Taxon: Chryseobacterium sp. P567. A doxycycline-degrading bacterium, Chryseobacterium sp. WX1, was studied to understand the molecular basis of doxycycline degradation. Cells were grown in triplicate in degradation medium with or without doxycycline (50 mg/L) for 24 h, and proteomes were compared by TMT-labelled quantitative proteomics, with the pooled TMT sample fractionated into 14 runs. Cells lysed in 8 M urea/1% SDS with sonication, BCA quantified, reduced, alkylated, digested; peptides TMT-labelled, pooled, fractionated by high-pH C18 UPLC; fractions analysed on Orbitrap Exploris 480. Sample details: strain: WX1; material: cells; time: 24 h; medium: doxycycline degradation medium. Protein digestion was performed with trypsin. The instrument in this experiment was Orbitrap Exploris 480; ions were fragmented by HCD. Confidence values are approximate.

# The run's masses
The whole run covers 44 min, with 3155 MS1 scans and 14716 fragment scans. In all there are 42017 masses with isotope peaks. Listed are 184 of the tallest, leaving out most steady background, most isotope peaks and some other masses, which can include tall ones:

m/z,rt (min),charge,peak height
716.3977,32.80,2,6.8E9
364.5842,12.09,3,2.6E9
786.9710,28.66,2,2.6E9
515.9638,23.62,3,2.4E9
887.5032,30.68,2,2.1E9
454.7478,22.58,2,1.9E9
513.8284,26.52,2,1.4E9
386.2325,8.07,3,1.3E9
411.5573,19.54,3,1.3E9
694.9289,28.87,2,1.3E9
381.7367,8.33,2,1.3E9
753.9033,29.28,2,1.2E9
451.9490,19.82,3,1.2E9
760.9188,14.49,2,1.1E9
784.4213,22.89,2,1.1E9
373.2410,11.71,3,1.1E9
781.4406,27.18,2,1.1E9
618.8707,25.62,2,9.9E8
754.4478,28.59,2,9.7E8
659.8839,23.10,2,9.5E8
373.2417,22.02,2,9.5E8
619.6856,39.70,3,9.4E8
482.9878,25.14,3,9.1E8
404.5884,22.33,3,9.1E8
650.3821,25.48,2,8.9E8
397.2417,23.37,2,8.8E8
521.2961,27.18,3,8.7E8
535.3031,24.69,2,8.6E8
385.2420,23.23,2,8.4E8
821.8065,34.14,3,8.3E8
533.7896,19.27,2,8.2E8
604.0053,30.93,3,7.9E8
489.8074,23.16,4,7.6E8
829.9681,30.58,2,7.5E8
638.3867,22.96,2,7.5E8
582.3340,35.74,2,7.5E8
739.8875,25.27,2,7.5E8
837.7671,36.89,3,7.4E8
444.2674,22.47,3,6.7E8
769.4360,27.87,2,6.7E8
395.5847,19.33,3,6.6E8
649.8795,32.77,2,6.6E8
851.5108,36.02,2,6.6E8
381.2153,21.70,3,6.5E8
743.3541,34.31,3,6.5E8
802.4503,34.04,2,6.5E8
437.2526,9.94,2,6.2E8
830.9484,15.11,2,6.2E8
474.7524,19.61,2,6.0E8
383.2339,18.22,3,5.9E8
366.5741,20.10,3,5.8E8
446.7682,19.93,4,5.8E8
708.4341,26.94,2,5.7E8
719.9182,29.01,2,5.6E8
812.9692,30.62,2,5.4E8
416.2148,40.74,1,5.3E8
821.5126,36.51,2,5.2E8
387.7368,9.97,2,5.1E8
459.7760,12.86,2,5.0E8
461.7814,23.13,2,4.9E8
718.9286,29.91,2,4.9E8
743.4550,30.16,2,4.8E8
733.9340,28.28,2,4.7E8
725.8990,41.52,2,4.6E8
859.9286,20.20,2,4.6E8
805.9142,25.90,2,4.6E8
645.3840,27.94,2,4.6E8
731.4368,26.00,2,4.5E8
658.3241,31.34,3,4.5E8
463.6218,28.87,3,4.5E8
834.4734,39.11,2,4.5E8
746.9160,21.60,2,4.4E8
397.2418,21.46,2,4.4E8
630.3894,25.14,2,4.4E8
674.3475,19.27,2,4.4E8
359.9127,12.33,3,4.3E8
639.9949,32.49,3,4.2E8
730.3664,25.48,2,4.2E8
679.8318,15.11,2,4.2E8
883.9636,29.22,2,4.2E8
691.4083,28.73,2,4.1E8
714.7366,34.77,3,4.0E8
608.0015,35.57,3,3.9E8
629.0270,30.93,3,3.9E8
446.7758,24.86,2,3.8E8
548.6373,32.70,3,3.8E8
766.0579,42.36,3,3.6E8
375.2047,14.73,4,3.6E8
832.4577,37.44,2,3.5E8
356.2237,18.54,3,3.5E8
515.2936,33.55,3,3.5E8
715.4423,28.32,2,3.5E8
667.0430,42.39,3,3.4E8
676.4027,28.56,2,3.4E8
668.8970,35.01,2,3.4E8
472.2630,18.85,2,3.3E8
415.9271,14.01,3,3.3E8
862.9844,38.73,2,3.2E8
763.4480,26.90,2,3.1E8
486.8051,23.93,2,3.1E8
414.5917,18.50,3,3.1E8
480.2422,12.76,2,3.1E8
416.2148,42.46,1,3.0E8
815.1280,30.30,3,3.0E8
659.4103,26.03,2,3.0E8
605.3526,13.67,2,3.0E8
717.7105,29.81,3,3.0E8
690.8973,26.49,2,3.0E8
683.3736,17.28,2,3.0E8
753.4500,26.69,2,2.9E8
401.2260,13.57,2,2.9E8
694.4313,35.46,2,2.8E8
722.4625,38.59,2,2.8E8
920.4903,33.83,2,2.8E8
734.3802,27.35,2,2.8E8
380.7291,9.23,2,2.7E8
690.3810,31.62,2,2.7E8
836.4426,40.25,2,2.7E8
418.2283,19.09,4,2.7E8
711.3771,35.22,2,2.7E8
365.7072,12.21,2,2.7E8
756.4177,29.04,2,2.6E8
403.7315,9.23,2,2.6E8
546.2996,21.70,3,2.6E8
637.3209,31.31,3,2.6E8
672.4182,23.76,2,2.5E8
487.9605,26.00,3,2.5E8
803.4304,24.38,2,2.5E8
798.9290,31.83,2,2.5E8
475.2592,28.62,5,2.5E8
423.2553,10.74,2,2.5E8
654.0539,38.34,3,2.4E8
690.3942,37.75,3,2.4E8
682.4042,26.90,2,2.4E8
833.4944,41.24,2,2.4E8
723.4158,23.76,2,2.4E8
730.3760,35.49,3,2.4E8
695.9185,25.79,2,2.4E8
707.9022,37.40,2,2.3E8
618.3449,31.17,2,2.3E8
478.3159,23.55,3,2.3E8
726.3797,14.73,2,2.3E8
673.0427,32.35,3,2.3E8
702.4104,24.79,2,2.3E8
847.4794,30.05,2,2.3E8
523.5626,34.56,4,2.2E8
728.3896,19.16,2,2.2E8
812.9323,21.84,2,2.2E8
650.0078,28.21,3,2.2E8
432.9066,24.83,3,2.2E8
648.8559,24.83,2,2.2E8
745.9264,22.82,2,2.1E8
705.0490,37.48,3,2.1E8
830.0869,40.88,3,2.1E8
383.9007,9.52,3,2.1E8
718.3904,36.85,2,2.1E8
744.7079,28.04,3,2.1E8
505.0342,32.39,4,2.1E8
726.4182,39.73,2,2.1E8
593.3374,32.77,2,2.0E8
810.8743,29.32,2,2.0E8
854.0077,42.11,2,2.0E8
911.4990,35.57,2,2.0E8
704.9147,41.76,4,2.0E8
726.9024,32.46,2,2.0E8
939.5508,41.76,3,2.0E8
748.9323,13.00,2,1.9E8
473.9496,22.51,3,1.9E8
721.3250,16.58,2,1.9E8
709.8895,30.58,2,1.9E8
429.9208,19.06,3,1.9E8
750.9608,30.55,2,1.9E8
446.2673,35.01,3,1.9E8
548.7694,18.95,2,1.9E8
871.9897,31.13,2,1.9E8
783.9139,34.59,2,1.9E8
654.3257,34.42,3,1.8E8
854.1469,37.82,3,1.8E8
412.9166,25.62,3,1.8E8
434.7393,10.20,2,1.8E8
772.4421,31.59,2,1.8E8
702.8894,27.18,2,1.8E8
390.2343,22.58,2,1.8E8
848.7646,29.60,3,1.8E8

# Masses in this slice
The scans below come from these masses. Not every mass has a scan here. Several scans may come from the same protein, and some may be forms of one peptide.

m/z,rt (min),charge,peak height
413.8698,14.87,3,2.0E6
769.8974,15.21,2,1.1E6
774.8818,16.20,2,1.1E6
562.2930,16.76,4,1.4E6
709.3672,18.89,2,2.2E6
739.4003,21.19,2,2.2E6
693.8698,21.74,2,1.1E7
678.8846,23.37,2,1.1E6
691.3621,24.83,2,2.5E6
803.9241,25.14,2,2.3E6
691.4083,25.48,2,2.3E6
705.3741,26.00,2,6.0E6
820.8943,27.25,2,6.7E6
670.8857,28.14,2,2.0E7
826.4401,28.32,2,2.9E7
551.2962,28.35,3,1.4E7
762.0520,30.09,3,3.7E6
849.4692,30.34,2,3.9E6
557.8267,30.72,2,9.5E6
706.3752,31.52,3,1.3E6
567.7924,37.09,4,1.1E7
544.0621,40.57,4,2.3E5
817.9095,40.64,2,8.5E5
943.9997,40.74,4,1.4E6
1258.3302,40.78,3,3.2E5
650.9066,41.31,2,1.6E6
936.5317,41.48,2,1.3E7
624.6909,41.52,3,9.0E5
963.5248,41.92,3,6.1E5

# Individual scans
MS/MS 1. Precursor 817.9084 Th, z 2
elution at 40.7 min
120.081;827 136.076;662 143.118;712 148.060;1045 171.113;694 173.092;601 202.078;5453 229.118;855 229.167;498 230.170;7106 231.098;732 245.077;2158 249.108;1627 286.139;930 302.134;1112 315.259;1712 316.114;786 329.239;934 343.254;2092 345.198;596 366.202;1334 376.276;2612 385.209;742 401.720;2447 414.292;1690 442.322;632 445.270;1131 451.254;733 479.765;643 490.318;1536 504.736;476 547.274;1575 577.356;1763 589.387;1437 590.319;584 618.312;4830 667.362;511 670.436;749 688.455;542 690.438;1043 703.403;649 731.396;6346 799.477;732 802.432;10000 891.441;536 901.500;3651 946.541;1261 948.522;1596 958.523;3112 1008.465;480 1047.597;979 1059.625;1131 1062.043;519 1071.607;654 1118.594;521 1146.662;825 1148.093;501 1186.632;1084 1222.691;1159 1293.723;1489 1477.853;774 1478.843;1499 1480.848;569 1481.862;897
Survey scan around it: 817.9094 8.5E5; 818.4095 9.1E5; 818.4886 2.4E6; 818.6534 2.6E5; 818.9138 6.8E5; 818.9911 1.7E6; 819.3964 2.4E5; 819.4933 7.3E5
Proposed sequence: [TMT6plex]-DMAALAVGLDEATE
Estimated confidence: 99%
Alternatives: nothing close
Interpreted peaks: y(1) (148.060), y(2) (249.108), b(1) (345.198), b(3) (547.274), b(4) (618.312), b(5) (731.396), b(6) (802.432), b(7) (901.500), b(8) (958.523), b(9) (1071.607), b(10) (1186.632), y(2)-18 (231.098), y(3)-18 (302.134), a(4) (590.319), a(5) (703.403), int GLD (286.139), int DEA (316.114), int VGLD (385.209), cleaved tag (230.170)

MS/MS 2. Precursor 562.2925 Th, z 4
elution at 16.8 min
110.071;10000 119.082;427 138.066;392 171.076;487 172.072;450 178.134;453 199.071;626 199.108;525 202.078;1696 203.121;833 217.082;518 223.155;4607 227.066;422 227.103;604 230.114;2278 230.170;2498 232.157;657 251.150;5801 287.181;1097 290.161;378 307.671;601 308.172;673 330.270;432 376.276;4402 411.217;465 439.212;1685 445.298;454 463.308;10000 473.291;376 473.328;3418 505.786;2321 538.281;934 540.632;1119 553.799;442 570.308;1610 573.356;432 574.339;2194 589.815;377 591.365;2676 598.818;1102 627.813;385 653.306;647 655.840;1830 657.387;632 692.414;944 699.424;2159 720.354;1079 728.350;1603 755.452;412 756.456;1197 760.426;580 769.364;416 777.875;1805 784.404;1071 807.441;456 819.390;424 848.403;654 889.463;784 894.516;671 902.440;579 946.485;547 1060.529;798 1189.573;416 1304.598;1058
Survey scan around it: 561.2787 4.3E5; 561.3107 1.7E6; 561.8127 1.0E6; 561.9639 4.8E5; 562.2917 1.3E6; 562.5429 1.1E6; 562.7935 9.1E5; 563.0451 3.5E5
Proposed sequence: HLGMVDK[TMT6plex]EGNEDTQSK[TMT6plex]
Estimated confidence: 99%
Alternatives: nothing close
Interpreted peaks: y(1) (376.276), y(2) (463.308), y(2)^2+ (232.157), y(3) (591.365), y(4) (692.414), y(5) (807.441), b(2) (251.150), b(3) (308.172), b(4) (439.212), b(5) (538.281), b(6) (653.306), b(7)^2+ (505.786), b(8)^2+ (570.308), b(9)^2+ (598.818), b(10)^2+ (655.840), b(11)^2+ (720.354), b(12)^2+ (777.875), y(2)-18 (445.298), y(3)-18 (573.356), y(3)-17 (574.339), y(3)-18^2+ (287.181), b(3)-18 (290.161), b(9)-18^2+ (589.815), b(12)-17^2+ (769.364), b(13)-18^2+ (819.390), a(2) (223.155), a(4) (411.217), int GN (172.072), int DT-18 (199.071), int DT (217.082), int TQ (230.114), int DK[TMT6plex] (473.291), imm H (110.071), cleaved tag (230.170)

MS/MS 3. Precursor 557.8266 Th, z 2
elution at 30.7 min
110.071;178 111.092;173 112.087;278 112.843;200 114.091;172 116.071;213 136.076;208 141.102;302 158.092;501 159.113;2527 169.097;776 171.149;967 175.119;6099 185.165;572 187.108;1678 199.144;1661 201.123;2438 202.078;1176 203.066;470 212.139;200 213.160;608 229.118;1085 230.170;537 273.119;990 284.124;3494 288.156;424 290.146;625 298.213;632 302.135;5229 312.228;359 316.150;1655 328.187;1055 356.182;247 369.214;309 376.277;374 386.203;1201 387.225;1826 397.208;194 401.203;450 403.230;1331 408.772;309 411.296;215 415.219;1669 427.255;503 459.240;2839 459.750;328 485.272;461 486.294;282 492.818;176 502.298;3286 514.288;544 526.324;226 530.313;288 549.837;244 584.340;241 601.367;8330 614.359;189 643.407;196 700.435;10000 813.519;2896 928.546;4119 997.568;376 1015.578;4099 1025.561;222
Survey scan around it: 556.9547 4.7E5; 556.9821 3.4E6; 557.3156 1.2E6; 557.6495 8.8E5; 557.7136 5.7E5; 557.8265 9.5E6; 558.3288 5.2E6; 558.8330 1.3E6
Proposed sequence: VSDIVVVLDR
Estimated confidence: 99%
Alternatives: nothing close
Interpreted peaks: y(1) (175.119), y(2) (290.146), y(3) (403.230), y(4) (502.298), y(5) (601.367), y(6) (700.435), y(7) (813.519), y(8) (928.546), y(9) (1015.578), b(2) (187.108), b(3) (302.135), b(4) (415.219), b(5) (514.288), y(1)-17 (158.092), y(2)-17 (273.119), y(3)-17 (386.203), y(4)-17 (485.272), y(5)-17 (584.340), y(9)-18 (997.568), b(2)-18 (169.097), b(3)-18 (284.124), b(4)-18 (397.208), a(2) (159.113), a(4) (387.225), a(5) (486.294), int VV-28 (171.149), int IV-28 (185.165), int VV (199.144), int DI-28 (201.123), int SD (203.066), int IV (213.160), int DI (229.118), int VVV (298.213), int IVV (312.228), int SDI (316.150), int DIV (328.187), int IVVV (411.296), int DIVV (427.255), imm R-17 (112.087)

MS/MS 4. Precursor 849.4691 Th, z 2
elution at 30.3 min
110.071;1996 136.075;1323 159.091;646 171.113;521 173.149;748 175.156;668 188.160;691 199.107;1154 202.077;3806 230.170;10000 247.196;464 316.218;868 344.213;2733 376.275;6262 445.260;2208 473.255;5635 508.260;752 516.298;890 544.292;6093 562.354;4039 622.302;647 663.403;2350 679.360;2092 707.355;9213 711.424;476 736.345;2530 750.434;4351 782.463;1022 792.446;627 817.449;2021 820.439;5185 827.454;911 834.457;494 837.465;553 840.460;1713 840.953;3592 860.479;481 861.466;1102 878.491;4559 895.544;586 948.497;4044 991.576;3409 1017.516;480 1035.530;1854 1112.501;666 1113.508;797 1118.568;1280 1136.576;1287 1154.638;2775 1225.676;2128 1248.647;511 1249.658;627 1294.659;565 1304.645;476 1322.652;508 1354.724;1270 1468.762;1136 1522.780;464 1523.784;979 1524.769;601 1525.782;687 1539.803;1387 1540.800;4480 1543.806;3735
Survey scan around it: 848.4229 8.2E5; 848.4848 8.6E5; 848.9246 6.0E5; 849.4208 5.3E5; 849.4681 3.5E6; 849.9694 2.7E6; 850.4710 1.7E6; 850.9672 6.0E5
Proposed sequence: [TMT6plex]-NEAYIQSTWK[TMT6plex]
Estimated confidence: 99%
Alternatives: nothing close
Interpreted peaks: y(1) (376.275), y(2) (562.354), y(3) (663.403), y(4) (750.434), y(5) (878.491), y(6) (991.576), y(7) (1154.638), y(8) (1225.676), y(9) (1354.724), b(1) (344.213), b(2) (473.255), b(3) (544.292), b(4) (707.355), b(5) (820.439), b(6) (948.497), b(7) (1035.530), b(8) (1136.576), b(9) (1322.652), y(5)-18 (860.479), y(5)-17 (861.466), b(7)-18 (1017.516), b(8)-18 (1118.568), b(9)-18 (1304.645), a(1) (316.218), a(2) (445.260), a(3) (516.298), a(4) (679.360), a(5) (792.446), a(9) (1294.659), p-18^2+ (840.460), p-17^2+ (840.953), imm Y (136.075), imm W (159.091), cleaved tag (230.170)

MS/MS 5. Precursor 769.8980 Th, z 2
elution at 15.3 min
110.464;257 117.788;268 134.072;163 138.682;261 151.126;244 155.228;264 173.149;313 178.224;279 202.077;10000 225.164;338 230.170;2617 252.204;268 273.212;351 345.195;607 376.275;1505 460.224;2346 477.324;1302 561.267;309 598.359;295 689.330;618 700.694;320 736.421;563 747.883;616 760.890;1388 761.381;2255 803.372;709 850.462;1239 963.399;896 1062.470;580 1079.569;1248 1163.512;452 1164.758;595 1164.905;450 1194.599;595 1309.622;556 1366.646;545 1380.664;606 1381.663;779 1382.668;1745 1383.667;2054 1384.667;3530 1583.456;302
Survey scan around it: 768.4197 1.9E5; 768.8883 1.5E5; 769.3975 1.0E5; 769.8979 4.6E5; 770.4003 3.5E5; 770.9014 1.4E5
Proposed sequence: [TMT6plex]-DDTQNC[Carbamidomethyl]VTK[TMT6plex]
Estimated confidence: 99%
Alternatives: nothing close
Interpreted peaks: y(1) (376.275), y(2) (477.324), y(4) (736.421), y(5) (850.462), y(7) (1079.569), y(8) (1194.599), b(1) (345.195), b(2) (460.224), b(3) (561.267), b(4) (689.330), b(5) (803.372), b(6) (963.399), b(7) (1062.470), b(8) (1163.512), p-18^2+ (760.890), p-17^2+ (761.381), cleaved tag (230.170)

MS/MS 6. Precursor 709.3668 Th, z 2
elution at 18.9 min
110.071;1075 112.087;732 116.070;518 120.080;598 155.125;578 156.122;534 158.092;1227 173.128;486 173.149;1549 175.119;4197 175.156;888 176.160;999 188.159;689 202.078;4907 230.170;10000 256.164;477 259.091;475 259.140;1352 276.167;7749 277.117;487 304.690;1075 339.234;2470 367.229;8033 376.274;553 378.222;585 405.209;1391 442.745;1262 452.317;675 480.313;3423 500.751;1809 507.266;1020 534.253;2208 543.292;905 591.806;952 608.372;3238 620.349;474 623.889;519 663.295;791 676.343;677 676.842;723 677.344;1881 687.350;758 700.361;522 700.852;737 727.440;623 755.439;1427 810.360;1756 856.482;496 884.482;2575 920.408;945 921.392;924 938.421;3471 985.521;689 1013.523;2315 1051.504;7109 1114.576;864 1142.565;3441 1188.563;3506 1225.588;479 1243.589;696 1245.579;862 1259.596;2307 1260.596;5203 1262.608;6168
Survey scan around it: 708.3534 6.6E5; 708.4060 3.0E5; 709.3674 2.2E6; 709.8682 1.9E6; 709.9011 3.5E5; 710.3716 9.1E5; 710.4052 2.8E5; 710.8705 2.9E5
Proposed sequence: [TMT6plex]-HIQFEEETR
Estimated confidence: 99%
Alternatives: nothing close
Interpreted peaks: y(1) (175.119), y(2) (276.167), y(3) (405.209), y(4) (534.253), y(5) (663.295), y(6) (810.360), y(7) (938.421), y(8) (1051.504), b(1) (367.229), b(2) (480.313), b(3) (608.372), b(4) (755.439), b(4)^2+ (378.222), b(5) (884.482), b(5)^2+ (442.745), b(6) (1013.523), b(6)^2+ (507.266), b(7) (1142.565), y(1)-17 (158.092), y(2)-17 (259.140), y(7)-18 (920.408), y(7)-17 (921.392), a(1) (339.234), a(2) (452.317), a(4) (727.440), a(5) (856.482), a(7) (1114.576), p-18^2+ (700.361), p-17^2+ (700.852), int EE (259.091), int FE (277.117), imm H (110.071), imm R-17 (112.087), imm F (120.080), cleaved tag (230.170)

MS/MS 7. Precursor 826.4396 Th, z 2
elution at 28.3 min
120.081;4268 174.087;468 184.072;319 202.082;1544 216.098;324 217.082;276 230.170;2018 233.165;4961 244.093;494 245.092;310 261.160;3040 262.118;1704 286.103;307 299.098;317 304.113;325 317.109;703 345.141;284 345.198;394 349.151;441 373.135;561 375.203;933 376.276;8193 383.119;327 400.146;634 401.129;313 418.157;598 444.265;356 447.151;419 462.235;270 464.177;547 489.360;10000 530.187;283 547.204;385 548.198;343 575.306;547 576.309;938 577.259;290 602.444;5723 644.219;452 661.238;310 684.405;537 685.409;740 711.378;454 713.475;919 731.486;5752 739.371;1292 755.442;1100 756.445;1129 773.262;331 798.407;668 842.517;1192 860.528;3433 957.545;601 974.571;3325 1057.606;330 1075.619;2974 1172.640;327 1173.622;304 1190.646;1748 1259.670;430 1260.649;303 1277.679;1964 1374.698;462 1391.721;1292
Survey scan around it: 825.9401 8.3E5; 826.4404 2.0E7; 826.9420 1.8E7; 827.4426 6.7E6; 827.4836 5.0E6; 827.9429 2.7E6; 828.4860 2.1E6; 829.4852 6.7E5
Proposed sequence: IFNSDTNEEILK[TMT6plex]
Estimated confidence: 99%
Alternatives: nothing close
Interpreted peaks: y(1) (376.276), y(2) (489.360), y(3) (602.444), y(4) (731.486), y(5) (860.528), y(6) (974.571), y(7) (1075.619), y(8) (1190.646), y(9) (1277.679), y(10) (1391.721), b(2) (261.160), b(3) (375.203), b(4) (462.235), b(5) (577.259), y(4)-18 (713.475), y(5)-18 (842.517), y(6)-17 (957.545), y(7)-18 (1057.606), y(8)-18 (1172.640), y(8)-17 (1173.622), y(9)-18 (1259.670), y(9)-17 (1260.649), y(10)-17 (1374.698), a(2) (233.165), int NS-28 (174.087), int NS-18 (184.072), int NS (202.082), int TN (216.098), int DT (217.082), int NE (244.093), int FN (262.118), int SDT-18 (286.103), int NSD-18 (299.098), int SDT (304.113), int NSD (317.109), int TNE (345.141), int FNS (349.151), int NEE (373.135), int NSDT (418.157), int FNSD (464.177), imm F (120.081), cleaved tag (230.170)

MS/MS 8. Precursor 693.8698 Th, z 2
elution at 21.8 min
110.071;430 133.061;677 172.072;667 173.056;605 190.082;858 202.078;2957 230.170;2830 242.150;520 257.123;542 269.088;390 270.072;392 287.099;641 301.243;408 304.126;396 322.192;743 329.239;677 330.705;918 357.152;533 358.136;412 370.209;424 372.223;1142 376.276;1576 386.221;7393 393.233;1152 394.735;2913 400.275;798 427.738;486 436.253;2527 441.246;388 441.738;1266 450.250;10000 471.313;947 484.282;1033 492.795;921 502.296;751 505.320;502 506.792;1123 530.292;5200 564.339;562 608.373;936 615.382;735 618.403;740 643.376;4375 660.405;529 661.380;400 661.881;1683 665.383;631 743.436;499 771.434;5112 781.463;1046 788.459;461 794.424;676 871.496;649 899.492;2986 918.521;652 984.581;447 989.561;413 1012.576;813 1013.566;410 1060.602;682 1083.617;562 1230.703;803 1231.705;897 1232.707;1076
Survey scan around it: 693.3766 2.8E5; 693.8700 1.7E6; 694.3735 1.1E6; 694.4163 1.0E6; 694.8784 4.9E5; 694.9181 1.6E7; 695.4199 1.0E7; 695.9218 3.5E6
Proposed sequence: [TMT6plex]-YHLQQIANGN
Estimated confidence: 99%
Alternatives: nothing close
Interpreted peaks: y(1) (133.061), y(2) (190.082), y(3) (304.126), b(1) (393.233), b(2) (530.292), b(3) (643.376), b(4) (771.434), b(5) (899.492), b(5)^2+ (450.250), b(6) (1012.576), b(6)^2+ (506.792), b(7) (1083.617), y(2)-18 (172.072), y(2)-17 (173.056), y(3)-17 (287.099), y(4)-18 (357.152), y(4)-17 (358.136), b(5)-18^2+ (441.246), b(5)-17^2+ (441.738), a(2) (502.296), a(3) (615.382), a(4) (743.436), a(5) (871.496), a(6) (984.581), int LQ (242.150), int QQ (257.123), int LQQ (370.209), imm H (110.071), cleaved tag (230.170)

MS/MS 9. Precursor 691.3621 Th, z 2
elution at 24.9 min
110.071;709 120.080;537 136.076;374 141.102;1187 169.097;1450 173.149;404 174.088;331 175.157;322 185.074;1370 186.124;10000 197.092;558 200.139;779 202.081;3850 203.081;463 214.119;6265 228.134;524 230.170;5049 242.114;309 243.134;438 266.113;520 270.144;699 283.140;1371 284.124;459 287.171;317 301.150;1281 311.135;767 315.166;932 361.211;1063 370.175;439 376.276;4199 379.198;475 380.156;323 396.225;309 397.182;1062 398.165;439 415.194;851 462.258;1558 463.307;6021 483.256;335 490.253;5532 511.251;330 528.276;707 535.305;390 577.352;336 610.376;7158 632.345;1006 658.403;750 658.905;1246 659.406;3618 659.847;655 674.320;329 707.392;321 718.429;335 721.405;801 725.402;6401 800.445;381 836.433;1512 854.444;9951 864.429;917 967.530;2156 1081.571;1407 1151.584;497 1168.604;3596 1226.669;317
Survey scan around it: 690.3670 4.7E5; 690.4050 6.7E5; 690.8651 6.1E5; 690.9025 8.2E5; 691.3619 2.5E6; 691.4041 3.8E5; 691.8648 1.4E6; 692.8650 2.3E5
Proposed sequence: NVSNIEDFSK[TMT6plex]
Estimated confidence: 99%
Alternatives: nothing close
Interpreted peaks: y(1) (376.276), y(2) (463.307), y(3) (610.376), y(4) (725.402), y(5) (854.444), y(6) (967.530), y(7) (1081.571), y(8) (1168.604), b(2) (214.119), b(3) (301.150), b(4) (415.194), b(5) (528.276), y(4)-18 (707.392), y(5)-18 (836.433), y(8)-17 (1151.584), b(2)-17 (197.092), b(3)-18 (283.140), b(3)-17 (284.124), b(4)-18 (397.182), b(4)-17 (398.165), b(5)-17 (511.251), a(2) (186.124), int SN-28 (174.088), int NI-28 (200.139), int SN (202.081), int NI (228.134), int IE (243.134), int SNI (315.166), imm F (120.080), cleaved tag (230.170)

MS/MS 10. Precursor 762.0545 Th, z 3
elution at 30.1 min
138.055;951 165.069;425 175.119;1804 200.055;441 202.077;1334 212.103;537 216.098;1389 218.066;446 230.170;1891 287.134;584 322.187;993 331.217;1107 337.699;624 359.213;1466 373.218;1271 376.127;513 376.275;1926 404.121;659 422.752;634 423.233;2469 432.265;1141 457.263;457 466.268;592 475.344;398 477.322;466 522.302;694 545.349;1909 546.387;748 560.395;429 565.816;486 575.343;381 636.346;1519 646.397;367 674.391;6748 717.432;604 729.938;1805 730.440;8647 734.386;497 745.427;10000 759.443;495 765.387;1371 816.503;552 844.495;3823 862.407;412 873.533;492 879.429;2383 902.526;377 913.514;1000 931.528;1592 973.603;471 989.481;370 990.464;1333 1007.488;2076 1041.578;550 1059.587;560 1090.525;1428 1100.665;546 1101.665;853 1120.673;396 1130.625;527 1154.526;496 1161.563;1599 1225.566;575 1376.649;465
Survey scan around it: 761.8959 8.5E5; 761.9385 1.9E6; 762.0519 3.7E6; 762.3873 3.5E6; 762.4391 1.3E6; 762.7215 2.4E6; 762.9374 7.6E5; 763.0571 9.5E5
Proposed sequence: [TMT6plex]-TTIEAVSQAM[Oxidation]QNENVTFR
Estimated confidence: 99%
Alternatives: nothing close
Interpreted peaks: y(1) (175.119), y(2) (322.187), y(3) (423.233), y(4) (522.302), y(5) (636.346), y(6) (765.387), y(7) (879.429), y(8) (1007.488), y(9) (1154.526), y(10) (1225.566), b(1) (331.217), b(2) (432.265), b(3) (545.349), b(4) (674.391), b(5) (745.427), b(6) (844.495), b(7) (931.528), b(8) (1059.587), b(9) (1130.625), y(7)-17 (862.407), y(8)-18 (989.481), y(8)-17 (990.464), y(9)-64 (1090.525), y(10)-64 (1161.563), y(12)-64 (1376.649), b(7)-18 (913.514), b(8)-18 (1041.578), a(4) (646.397), a(5) (717.432), a(6) (816.503), int SQ (216.098), int SQA (287.134), cleaved tag (230.170)

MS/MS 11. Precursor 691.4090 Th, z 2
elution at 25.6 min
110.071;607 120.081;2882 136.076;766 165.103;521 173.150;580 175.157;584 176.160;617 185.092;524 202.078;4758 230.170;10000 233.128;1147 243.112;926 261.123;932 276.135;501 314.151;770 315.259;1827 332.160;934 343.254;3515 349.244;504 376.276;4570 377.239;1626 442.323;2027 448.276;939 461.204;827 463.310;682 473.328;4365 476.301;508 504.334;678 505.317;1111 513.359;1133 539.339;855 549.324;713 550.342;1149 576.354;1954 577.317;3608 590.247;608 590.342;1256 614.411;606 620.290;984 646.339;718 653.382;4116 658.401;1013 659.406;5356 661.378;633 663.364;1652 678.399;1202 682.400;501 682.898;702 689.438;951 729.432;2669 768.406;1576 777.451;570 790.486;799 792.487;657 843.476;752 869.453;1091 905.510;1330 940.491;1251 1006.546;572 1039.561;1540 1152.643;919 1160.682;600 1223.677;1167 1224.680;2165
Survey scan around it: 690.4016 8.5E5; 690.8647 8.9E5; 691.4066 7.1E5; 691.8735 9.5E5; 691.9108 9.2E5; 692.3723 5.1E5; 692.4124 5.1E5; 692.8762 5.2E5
Proposed sequence: [TMT6plex]-LVATN[Deamidated]NYK[TMT6plex]
Estimated confidence: 99%
Alternatives: nothing close
Interpreted peaks: y(1) (376.276), y(2) (539.339), y(3) (653.382), y(4) (768.406), y(5) (869.453), y(6) (940.491), y(7) (1039.561), b(1) (343.254), b(2) (442.323), b(3) (513.359), b(4) (614.411), b(5) (729.432), b(6) (843.476), b(7) (1006.546), a(1) (315.259), p-18^2+ (682.400), p-17^2+ (682.898), imm Y (136.076), cleaved tag (230.170)

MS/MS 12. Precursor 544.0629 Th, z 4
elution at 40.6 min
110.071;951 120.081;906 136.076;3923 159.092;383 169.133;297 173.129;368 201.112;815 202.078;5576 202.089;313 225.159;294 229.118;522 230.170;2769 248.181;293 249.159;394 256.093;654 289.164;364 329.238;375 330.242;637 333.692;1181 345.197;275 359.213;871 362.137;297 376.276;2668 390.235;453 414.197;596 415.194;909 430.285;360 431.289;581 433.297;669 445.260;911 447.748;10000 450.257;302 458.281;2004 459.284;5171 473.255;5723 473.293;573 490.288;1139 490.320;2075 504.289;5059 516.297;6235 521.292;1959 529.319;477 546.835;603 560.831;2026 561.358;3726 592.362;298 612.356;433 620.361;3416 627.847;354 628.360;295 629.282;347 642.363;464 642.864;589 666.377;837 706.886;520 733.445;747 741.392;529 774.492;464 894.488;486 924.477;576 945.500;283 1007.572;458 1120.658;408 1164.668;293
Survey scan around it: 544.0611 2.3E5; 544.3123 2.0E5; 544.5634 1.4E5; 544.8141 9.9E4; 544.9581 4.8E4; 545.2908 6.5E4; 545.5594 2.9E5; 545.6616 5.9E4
Proposed sequence: [TMT6plex]-GLEHIDILYESIANK[TMT6plex]
Estimated confidence: 99%
Alternatives: nothing close
Interpreted peaks: y(1) (376.276), y(2) (490.320), y(3) (561.358), b(3) (529.319), b(4) (666.377), b(4)^2+ (333.692), b(5)^2+ (390.235), b(6) (894.488), b(6)^2+ (447.748), b(7) (1007.572), b(7)^2+ (504.289), b(8) (1120.658), b(8)^2+ (560.831), b(9)^2+ (642.363), b(10)^2+ (706.886), y(2)-17 (473.293), b(11)-18^2+ (741.392), int ID (229.118), imm H (110.071), imm Y (136.076), cleaved tag (230.170), b(9)^2+ isotope (642.864)

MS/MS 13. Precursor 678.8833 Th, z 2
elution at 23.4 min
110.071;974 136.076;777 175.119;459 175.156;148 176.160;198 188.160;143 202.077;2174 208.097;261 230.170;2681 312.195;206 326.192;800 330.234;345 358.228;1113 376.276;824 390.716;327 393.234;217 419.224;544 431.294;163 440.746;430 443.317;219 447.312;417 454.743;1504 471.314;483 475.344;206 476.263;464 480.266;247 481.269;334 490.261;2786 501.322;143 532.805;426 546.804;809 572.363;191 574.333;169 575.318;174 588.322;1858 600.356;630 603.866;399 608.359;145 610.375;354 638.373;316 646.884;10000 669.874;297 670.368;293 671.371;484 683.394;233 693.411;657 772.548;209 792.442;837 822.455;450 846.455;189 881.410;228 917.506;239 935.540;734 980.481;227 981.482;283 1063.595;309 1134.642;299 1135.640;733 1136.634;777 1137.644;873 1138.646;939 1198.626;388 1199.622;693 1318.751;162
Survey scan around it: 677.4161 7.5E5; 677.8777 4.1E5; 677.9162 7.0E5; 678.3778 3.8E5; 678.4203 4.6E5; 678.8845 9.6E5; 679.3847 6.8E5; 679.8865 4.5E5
Proposed sequence: [TMT6plex]-QLEM[Oxidation]YAK[TMT6plex]
Estimated confidence: 75%
Alternatives: nothing close
Interpreted peaks: y(1) (376.276), y(2) (447.312), y(3) (610.375), b(1) (358.228), b(2) (471.314), b(3) (600.356), b(6) (981.482), y(4)-64 (693.411), y(5)-64 (822.455), y(6)-64 (935.540), b(4)-64 (683.394), b(5)-64 (846.455), a(1) (330.234), a(2) (443.317), a(3) (572.363), p-64^2+ (646.884), p-18^2+ (669.874), p-17^2+ (670.368), imm Y (136.076), cleaved tag (230.170)

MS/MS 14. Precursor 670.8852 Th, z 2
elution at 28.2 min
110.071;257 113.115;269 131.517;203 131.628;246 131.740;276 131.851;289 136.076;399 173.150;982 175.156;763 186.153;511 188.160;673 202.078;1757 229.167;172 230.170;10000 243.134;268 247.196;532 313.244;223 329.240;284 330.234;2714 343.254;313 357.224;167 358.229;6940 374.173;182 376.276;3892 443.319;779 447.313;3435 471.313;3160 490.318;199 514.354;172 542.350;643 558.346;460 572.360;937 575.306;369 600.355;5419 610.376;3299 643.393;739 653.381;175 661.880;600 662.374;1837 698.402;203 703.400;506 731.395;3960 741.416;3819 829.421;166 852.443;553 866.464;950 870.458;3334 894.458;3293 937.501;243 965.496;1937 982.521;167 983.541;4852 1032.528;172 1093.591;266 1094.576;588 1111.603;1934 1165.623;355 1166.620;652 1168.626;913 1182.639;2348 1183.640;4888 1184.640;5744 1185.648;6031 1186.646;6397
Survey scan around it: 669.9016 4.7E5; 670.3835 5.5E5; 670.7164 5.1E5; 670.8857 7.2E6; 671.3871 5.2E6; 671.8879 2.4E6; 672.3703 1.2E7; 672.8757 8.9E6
Proposed sequence: [TMT6plex]-QLEMYAK[TMT6plex]
Estimated confidence: 90%
Alternatives: nothing close
Interpreted peaks: y(1) (376.276), y(2) (447.313), y(3) (610.376), y(4) (741.416), y(5) (870.458), y(6) (983.541), b(1) (358.229), b(2) (471.313), b(3) (600.355), b(4) (731.395), b(5) (894.458), b(6) (965.496), y(5)-18 (852.443), a(1) (330.234), a(2) (443.319), a(3) (572.360), a(4) (703.400), a(5) (866.464), a(6) (937.501), p-18^2+ (661.880), p-17^2+ (662.374), int LE (243.134), int LEM (374.173), imm Y (136.076), cleaved tag (230.170)

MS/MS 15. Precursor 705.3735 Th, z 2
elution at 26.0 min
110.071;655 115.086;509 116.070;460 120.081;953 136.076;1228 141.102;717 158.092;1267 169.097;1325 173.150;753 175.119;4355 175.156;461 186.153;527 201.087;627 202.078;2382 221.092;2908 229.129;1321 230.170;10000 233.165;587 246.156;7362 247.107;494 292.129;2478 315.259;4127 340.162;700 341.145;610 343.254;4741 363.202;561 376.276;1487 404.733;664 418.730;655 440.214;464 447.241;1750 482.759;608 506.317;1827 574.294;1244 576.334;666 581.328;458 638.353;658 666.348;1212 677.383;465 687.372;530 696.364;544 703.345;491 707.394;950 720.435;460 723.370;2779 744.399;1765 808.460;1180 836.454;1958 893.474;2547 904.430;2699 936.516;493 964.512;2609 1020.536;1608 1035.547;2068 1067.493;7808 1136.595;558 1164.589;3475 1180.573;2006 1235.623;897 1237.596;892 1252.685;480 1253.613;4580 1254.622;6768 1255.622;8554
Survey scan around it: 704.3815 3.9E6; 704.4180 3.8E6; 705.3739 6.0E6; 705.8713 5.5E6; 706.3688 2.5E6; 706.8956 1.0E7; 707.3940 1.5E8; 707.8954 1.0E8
Proposed sequence: [TMT6plex]-LYC[Carbamidomethyl]GIGAAEAR
Estimated confidence: 99%
Alternatives: nothing close
Interpreted peaks: y(1) (175.119), y(2) (246.156), y(6) (574.294), y(7) (687.372), y(8) (744.399), y(9) (904.430), y(10) (1067.493), b(1) (343.254), b(2) (506.317), b(3) (666.348), b(4) (723.370), b(5) (836.454), b(6) (893.474), b(7) (964.512), b(8) (1035.547), b(9) (1164.589), b(10) (1235.623), y(1)-17 (158.092), y(2)-17 (229.129), a(1) (315.259), a(3) (638.353), a(5) (808.460), a(7) (936.516), a(9) (1136.595), p-18^2+ (696.364), int AE (201.087), imm Y (136.076), cleaved tag (230.170)

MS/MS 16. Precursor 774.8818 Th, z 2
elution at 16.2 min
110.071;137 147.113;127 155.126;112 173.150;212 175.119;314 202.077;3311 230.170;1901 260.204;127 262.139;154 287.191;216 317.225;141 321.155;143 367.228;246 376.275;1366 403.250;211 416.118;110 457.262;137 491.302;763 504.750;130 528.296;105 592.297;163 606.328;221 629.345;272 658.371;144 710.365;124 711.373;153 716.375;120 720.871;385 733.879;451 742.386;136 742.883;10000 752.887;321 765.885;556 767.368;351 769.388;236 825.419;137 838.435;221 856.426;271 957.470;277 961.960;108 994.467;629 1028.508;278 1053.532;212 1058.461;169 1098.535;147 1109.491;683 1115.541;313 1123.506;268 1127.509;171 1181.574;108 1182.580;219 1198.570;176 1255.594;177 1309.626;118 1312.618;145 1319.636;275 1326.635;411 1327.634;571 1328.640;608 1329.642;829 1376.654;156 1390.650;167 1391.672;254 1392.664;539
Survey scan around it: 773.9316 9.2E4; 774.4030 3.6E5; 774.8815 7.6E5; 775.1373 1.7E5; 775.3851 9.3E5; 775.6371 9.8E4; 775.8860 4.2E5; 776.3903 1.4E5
Proposed sequence: [TMT6plex]-GM[Oxidation]SATSYDDK[TMT6plex]
Estimated confidence: 99%
Alternatives: nothing close
Interpreted peaks: y(1) (376.275), y(2) (491.302), y(3) (606.328), y(4) (769.388), y(5) (856.426), y(6) (957.470), y(7) (1028.508), y(8) (1115.541), b(1) (287.191), b(4) (592.297), b(8) (1058.461), y(9)-64 (1198.570), b(3)-64 (457.262), b(4)-64 (528.296), b(5)-64 (629.345), b(6)-64 (716.375), b(8)-64 (994.467), b(9)-64 (1109.491), p-64^2+ (742.883), cleaved tag (230.170)

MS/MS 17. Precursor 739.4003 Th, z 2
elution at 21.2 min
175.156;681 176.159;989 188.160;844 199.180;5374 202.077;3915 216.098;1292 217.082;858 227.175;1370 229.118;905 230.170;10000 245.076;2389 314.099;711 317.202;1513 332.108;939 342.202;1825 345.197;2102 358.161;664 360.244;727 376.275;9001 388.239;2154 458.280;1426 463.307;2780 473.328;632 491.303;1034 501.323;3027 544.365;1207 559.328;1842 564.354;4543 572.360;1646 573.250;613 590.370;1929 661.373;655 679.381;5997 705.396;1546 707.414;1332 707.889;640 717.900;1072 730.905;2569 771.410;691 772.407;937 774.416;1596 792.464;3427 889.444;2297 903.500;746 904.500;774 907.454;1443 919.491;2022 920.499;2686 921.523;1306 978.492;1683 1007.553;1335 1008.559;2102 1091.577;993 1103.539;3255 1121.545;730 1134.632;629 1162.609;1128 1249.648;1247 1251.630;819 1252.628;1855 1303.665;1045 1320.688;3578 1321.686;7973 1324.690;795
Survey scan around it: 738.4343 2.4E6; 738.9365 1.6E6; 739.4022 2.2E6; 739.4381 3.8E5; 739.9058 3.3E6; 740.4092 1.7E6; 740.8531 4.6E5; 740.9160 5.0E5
Proposed sequence: IIDESQLDTSK[TMT6plex]
Estimated confidence: 99%
Alternatives: nothing close
Interpreted peaks: y(1) (376.275), y(2) (463.307), y(3) (564.354), y(4) (679.381), y(5) (792.464), y(7) (1007.553), y(9) (1251.630), b(2) (227.175), b(3) (342.202), y(4)-18 (661.373), y(6)-17 (903.500), a(2) (199.180), int DES-18 (314.099), int DES (332.108), int IDE (358.161), cleaved tag (230.170), y(6)-17 isotope (904.500)

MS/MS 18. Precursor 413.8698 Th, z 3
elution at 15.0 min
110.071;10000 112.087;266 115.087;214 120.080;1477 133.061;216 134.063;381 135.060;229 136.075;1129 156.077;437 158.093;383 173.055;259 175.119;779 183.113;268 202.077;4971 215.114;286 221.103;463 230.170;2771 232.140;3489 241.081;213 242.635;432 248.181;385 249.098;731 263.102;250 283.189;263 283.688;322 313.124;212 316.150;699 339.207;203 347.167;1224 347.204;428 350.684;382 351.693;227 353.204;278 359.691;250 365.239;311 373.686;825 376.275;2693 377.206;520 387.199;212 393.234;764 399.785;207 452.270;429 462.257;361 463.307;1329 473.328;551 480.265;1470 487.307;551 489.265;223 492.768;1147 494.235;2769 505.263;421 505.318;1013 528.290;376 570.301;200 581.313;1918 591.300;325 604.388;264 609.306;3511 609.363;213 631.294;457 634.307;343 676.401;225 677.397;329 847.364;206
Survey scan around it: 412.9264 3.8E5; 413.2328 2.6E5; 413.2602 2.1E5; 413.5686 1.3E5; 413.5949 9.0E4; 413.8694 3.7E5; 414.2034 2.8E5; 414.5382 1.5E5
Proposed sequence: [TMT6plex]-YSEHFDGR
Estimated confidence: 99%
Alternatives: nothing close
Interpreted peaks: y(1) (175.119), y(2) (232.140), y(3) (347.167), y(4) (494.235), y(5) (631.294), y(5)^2+ (316.150), y(7) (847.364), b(1) (393.234), b(2) (480.265), b(3) (609.306), b(4)^2+ (373.686), y(1)-17 (158.093), y(2)-17 (215.114), b(2)-18 (462.257), b(3)-18 (591.300), a(1) (365.239), a(2) (452.270), a(3) (581.313), int DG (173.055), int FD (263.102), imm H (110.071), imm R-17 (112.087), imm F (120.080), imm Y (136.075), cleaved tag (230.170)

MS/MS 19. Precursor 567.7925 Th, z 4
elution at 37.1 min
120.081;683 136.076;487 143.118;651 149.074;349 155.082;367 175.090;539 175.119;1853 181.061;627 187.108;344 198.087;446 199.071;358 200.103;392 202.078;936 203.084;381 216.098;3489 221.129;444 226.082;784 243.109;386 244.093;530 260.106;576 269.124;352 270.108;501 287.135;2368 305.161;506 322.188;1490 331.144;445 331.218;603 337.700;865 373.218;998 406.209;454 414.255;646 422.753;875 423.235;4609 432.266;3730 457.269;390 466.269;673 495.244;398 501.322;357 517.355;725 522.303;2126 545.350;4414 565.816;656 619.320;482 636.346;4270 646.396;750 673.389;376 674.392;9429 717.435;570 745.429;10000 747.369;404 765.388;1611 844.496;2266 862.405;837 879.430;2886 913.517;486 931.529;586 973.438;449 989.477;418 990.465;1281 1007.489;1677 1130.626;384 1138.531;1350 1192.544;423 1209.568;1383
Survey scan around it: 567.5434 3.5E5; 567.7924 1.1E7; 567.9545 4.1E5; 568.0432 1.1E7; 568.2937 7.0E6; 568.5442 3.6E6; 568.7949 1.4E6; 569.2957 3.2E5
Against scan 10, this peptide measures about 16.00 Da lighter. Shared peaks include that scan's y(1), y(2), y(3), y(4), y(5), y(6), y(7) and y(8). Moved by the same mass: scan 10's y(9) to 1138.531, y(10) to 1209.568.
Proposed sequence: [TMT6plex]-TTIEAVSQAMQNENVTFR
Estimated confidence: 99%
Alternatives: nothing close
Interpreted peaks: y(1) (175.119), y(2) (322.188), y(3) (423.235), y(4) (522.303), y(5) (636.346), y(6) (765.388), y(7) (879.430), y(8) (1007.489), y(9) (1138.531), y(10) (1209.568), y(15)^2+ (862.405), b(1) (331.218), b(2) (432.266), b(3) (545.350), b(4) (674.392), b(5) (745.429), b(6) (844.496), b(7) (931.529), b(9) (1130.626), y(2)-17 (305.161), y(3)-17 (406.209), y(5)-17 (619.320), y(8)-18 (989.477), y(8)-17 (990.465), y(8)-18^2+ (495.244), y(10)-17 (1192.544), b(2)-18 (414.255), b(7)-18 (913.517), a(3) (517.355), a(4) (646.396), a(5) (717.435), int AM-28 (175.090), int VS (187.108), int SQ-18 (198.087), int QA (200.103), int AM (203.084), int SQ (216.098), int NE-18 (226.082), int QN (243.109), int NE (244.093), int MQ (260.106), int SQA-18 (269.124), int SQA (287.135), int QAM (331.144), imm F (120.081)

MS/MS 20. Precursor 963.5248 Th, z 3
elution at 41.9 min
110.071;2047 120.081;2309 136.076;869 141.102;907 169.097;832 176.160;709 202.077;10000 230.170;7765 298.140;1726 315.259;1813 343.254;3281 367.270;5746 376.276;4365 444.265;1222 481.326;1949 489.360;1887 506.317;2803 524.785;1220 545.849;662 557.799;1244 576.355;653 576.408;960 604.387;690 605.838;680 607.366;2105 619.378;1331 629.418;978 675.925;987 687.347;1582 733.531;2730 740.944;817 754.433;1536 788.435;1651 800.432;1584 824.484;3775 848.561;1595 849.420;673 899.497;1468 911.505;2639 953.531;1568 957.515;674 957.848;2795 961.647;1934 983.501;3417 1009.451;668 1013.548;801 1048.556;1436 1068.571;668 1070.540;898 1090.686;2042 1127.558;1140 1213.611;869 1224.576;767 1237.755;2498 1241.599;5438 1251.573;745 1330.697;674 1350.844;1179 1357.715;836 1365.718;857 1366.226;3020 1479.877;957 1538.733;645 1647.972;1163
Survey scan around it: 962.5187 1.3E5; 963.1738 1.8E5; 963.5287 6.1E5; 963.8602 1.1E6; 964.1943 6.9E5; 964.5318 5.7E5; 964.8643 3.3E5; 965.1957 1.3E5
Proposed sequence: [TMT6plex]-LYTFNDSGNPAELFELDK[TMT6plex]K[TMT6plex]
Estimated confidence: 99%
Alternatives: nothing close
Interpreted peaks: y(1) (376.276), y(2) (733.531), y(2)^2+ (367.270), y(3) (848.561), y(4) (961.647), y(4)^2+ (481.326), y(5) (1090.686), y(5)^2+ (545.849), y(6) (1237.755), y(6)^2+ (619.378), y(7) (1350.844), y(7)^2+ (675.925), y(8) (1479.877), y(10) (1647.972), y(10)^2+ (824.484), y(13)^2+ (953.531), b(1) (343.254), b(2) (506.317), b(3) (607.366), b(4) (754.433), b(6) (983.501), b(7) (1070.540), b(8) (1127.558), b(9) (1241.599), b(12) (1538.733), b(9)-17 (1224.576), a(1) (315.259), a(9) (1213.611), p-18^3+ (957.515), p-17^3+ (957.848), int PA-28 (141.102), int PA (169.097), int PAE (298.140), imm F (120.081), imm Y (136.076), cleaved tag (230.170)

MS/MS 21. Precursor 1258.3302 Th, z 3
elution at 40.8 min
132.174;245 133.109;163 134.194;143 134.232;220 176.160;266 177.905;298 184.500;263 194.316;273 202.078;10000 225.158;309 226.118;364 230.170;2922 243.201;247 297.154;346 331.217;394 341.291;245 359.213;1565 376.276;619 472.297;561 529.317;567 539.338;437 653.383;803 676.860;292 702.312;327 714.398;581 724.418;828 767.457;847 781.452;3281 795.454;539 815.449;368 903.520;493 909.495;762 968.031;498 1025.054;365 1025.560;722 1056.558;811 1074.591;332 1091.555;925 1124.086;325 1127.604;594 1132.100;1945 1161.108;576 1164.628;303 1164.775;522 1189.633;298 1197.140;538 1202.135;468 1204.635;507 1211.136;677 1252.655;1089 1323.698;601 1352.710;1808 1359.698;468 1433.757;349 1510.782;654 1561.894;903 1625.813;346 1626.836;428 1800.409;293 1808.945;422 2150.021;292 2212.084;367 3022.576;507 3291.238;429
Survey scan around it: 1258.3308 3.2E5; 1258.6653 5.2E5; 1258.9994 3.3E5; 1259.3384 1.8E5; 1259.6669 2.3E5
Proposed sequence: [TMT6plex]-EIGANTFELK[TMT6plex]PFENVDGTPQAFNAANYK[TMT6plex]
Estimated confidence: 99%
Alternatives: nothing close
Interpreted peaks: y(1) (376.276), y(2) (539.338), y(3) (653.383), y(4) (724.418), y(5) (795.454), y(6) (909.495), y(7) (1056.558), y(8) (1127.604), y(10) (1352.710), y(10)^2+ (676.860), y(12) (1510.782), y(13) (1625.813), y(18) (2212.084), b(1) (359.213), b(2) (472.297), b(3) (529.317), b(5) (714.398), b(6) (815.449), b(8) (1091.555), b(9) (1204.635), b(10) (1561.894), b(10)^2+ (781.452), b(12)^2+ (903.520), b(13)^2+ (968.031), b(14)^2+ (1025.054), b(15)^2+ (1074.591), b(16)^2+ (1132.100), b(18)^2+ (1211.136), b(20)^2+ (1323.698), b(18)-18^2+ (1202.135), a(1) (331.217), p-17^3+ (1252.655), int PQ (226.118), int PQA (297.154), int PFENVD (702.312), cleaved tag (230.170), b(14)^2+ isotope (1025.560)

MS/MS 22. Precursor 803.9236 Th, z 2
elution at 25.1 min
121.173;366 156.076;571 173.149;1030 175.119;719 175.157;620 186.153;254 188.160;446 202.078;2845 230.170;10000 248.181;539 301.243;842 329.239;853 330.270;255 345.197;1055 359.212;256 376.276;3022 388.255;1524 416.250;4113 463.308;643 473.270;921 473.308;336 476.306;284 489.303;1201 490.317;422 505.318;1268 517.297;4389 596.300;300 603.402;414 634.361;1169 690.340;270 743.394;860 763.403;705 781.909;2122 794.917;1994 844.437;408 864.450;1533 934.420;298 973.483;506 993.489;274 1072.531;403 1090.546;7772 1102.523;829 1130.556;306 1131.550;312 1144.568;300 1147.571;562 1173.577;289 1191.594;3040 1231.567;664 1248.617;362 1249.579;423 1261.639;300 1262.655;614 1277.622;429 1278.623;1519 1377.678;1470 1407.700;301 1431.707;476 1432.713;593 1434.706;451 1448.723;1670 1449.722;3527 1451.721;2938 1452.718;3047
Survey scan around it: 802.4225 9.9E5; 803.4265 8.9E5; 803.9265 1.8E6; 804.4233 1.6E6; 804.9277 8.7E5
Proposed sequence: [TMT6plex]-WTPETEEEK[TMT6plex]
Estimated confidence: 99%
Alternatives: nothing close
Interpreted peaks: y(1) (376.276), y(2) (505.318), y(3) (634.361), y(4) (763.403), y(5) (864.450), y(6) (993.489), y(7) (1090.546), y(8) (1191.594), y(8)^2+ (596.300), b(1) (416.250), b(2) (517.297), b(4) (743.394), b(5) (844.437), b(6) (973.483), b(7) (1102.523), b(8) (1231.567), y(7)-18 (1072.531), y(8)-18 (1173.577), a(1) (388.255), a(2) (489.303), p-18^2+ (794.917), cleaved tag (230.170)

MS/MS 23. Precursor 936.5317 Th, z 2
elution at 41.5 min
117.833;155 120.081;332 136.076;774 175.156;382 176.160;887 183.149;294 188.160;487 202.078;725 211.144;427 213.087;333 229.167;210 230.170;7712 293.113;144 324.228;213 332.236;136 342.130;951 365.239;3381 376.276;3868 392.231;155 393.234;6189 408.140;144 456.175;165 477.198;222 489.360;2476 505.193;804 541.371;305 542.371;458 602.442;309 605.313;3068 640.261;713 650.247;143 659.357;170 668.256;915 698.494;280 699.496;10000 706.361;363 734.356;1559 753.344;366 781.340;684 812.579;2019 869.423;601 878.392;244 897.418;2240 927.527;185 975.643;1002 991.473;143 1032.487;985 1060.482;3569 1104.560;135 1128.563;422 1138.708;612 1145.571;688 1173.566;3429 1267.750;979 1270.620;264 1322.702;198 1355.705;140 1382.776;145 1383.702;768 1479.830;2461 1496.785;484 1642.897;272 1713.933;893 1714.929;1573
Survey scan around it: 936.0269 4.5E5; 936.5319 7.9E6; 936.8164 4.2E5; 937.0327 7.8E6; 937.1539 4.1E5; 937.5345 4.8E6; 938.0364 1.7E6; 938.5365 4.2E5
Proposed sequence: [TMT6plex]-YPDEYYLPIIK[TMT6plex]
Estimated confidence: 99%
Alternatives: nothing close
Interpreted peaks: y(1) (376.276), y(2) (489.360), y(3) (602.442), y(4) (699.496), y(5) (812.579), y(6) (975.643), y(7) (1138.708), y(8) (1267.750), y(9) (1382.776), y(10) (1479.830), b(1) (393.234), b(3) (605.313), b(4) (734.356), b(5) (897.418), b(6) (1060.482), b(7) (1173.566), b(8) (1270.620), b(9) (1383.702), b(10) (1496.785), a(1) (365.239), a(4) (706.361), a(5) (869.423), a(6) (1032.487), a(7) (1145.571), a(9) (1355.705), p-18^2+ (927.527), int LP-28 (183.149), int LP (211.144), int PD (213.087), int EY (293.113), int LPI (324.228), int PDE (342.130), int DEY (408.140), int EYY (456.175), int PDEY (505.193), int PDEYY (668.256), int PDEYYL (781.340), imm Y (136.076), cleaved tag (230.170)

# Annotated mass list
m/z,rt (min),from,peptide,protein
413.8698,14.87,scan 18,[TMT6plex]-YSEHFDGR,"Bacteroides conjugation system ATPase, TraG family (A0A1N7QIZ0)"
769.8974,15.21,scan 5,[TMT6plex]-DDTQNC[Carbamidomethyl]VTK[TMT6plex],PKD domain-containing protein (A0A411DN53)
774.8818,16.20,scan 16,[TMT6plex]-GM[Oxidation]SATSYDDK[TMT6plex],Patatin (A0A411DS57)
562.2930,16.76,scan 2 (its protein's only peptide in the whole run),HLGMVDK[TMT6plex]EGNEDTQSK[TMT6plex],SRPBCC domain-containing protein (A0A1Z3W1V2) (rests on one peptide)
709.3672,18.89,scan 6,[TMT6plex]-HIQFEEETR,pyrE
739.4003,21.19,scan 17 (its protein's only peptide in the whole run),IIDESQLDTSK[TMT6plex],greA (rests on one peptide)
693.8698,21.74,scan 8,[TMT6plex]-YHLQQIANGN,PKD domain-containing protein (A0A411DN53)
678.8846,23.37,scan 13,[TMT6plex]-QLEM[Oxidation]YAK[TMT6plex] (uncertain),"Acyl-CoA thioesterase (A0A411DLY2), if the peptide is right"
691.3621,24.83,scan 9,NVSNIEDFSK[TMT6plex],Patatin (A0A411DS57)
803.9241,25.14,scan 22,[TMT6plex]-WTPETEEEK[TMT6plex],Acyl-CoA thioesterase (A0A411DLY2)
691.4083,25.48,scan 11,[TMT6plex]-LVATN[Deamidated]NYK[TMT6plex],Patatin (A0A411DS57)
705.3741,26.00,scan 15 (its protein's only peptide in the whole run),[TMT6plex]-LYC[Carbamidomethyl]GIGAAEAR,Ubiquinone-dependent pyruvate dehydrogenase (A0A411DP70) (rests on one peptide)
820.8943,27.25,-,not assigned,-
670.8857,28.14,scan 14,[TMT6plex]-QLEMYAK[TMT6plex],Acyl-CoA thioesterase (A0A411DLY2)
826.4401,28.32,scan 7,IFNSDTNEEILK[TMT6plex],TerD family protein (A0A411DPR9)
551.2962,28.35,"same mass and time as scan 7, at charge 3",IFNSDTNEEILK[TMT6plex],TerD family protein (A0A411DPR9)
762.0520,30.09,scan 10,[TMT6plex]-TTIEAVSQAM[Oxidation]QNENVTFR,PKD domain-containing protein (A0A411DN53)
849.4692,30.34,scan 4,[TMT6plex]-NEAYIQSTWK[TMT6plex],Patatin (A0A411DS57)
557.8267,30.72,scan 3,VSDIVVVLDR,pyrE
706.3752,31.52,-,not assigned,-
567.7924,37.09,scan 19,[TMT6plex]-TTIEAVSQAMQNENVTFR,PKD domain-containing protein (A0A411DN53)
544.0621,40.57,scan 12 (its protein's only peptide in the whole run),[TMT6plex]-GLEHIDILYESIANK[TMT6plex],WYL domain-containing protein (A0AAD0Z043) (rests on one peptide)
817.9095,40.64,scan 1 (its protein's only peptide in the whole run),[TMT6plex]-DMAALAVGLDEATE,Tryptophanase (A0A411DPA8) (rests on one peptide)
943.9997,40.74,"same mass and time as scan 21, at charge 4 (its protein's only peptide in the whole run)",[TMT6plex]-EIGANTFELK[TMT6plex]PFENVDGTPQAFNAANYK[TMT6plex],Molecular chaperone GroES (A0A411DNQ0) (rests on one peptide)
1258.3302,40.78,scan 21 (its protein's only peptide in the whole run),[TMT6plex]-EIGANTFELK[TMT6plex]PFENVDGTPQAFNAANYK[TMT6plex],Molecular chaperone GroES (A0A411DNQ0) (rests on one peptide)
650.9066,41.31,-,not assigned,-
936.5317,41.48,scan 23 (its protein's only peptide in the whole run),[TMT6plex]-YPDEYYLPIIK[TMT6plex],Oxidoreductase (A0A0N0ZT67) (rests on one peptide)
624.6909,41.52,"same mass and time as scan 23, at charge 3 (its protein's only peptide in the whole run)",[TMT6plex]-YPDEYYLPIIK[TMT6plex],Oxidoreductase (A0A0N0ZT67) (rests on one peptide)
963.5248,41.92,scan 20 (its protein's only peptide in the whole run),[TMT6plex]-LYTFNDSGNPAELFELDK[TMT6plex]K[TMT6plex],T9SS C-terminal target domain-containing protein (A0A411DMC4) (rests on one peptide)

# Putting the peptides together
- Scans 3 and 6: 2 peptides of Orotate phosphoribosyltransferase (pyrE, A0A411DKJ6, Chryseobacterium indologenes). These scans cover residues 140-149 and 199-207 of its 459 residues.
- Scans 4, 9, 11 and 16: 4 peptides of Patatin (EU348_19140, A0A411DS57, Chryseobacterium indologenes). These scans cover residues 150-159, 281-290, 373-380 and 491-500 of its 719 residues.
- Scans 5, 8, 10 and 19: 3 peptides of PKD domain-containing protein (EU348_11675, A0A411DN53, Chryseobacterium indologenes). These scans cover residues 126-143, 224-233 and 288-296 of its 303 residues.
- Scans 14 and 22: 2 peptides of Acyl-CoA thioesterase (EU348_09190, A0A411DLY2, Chryseobacterium indologenes). These scans cover residues 123-138 of its 155 residues. Scan 13 may belong here too.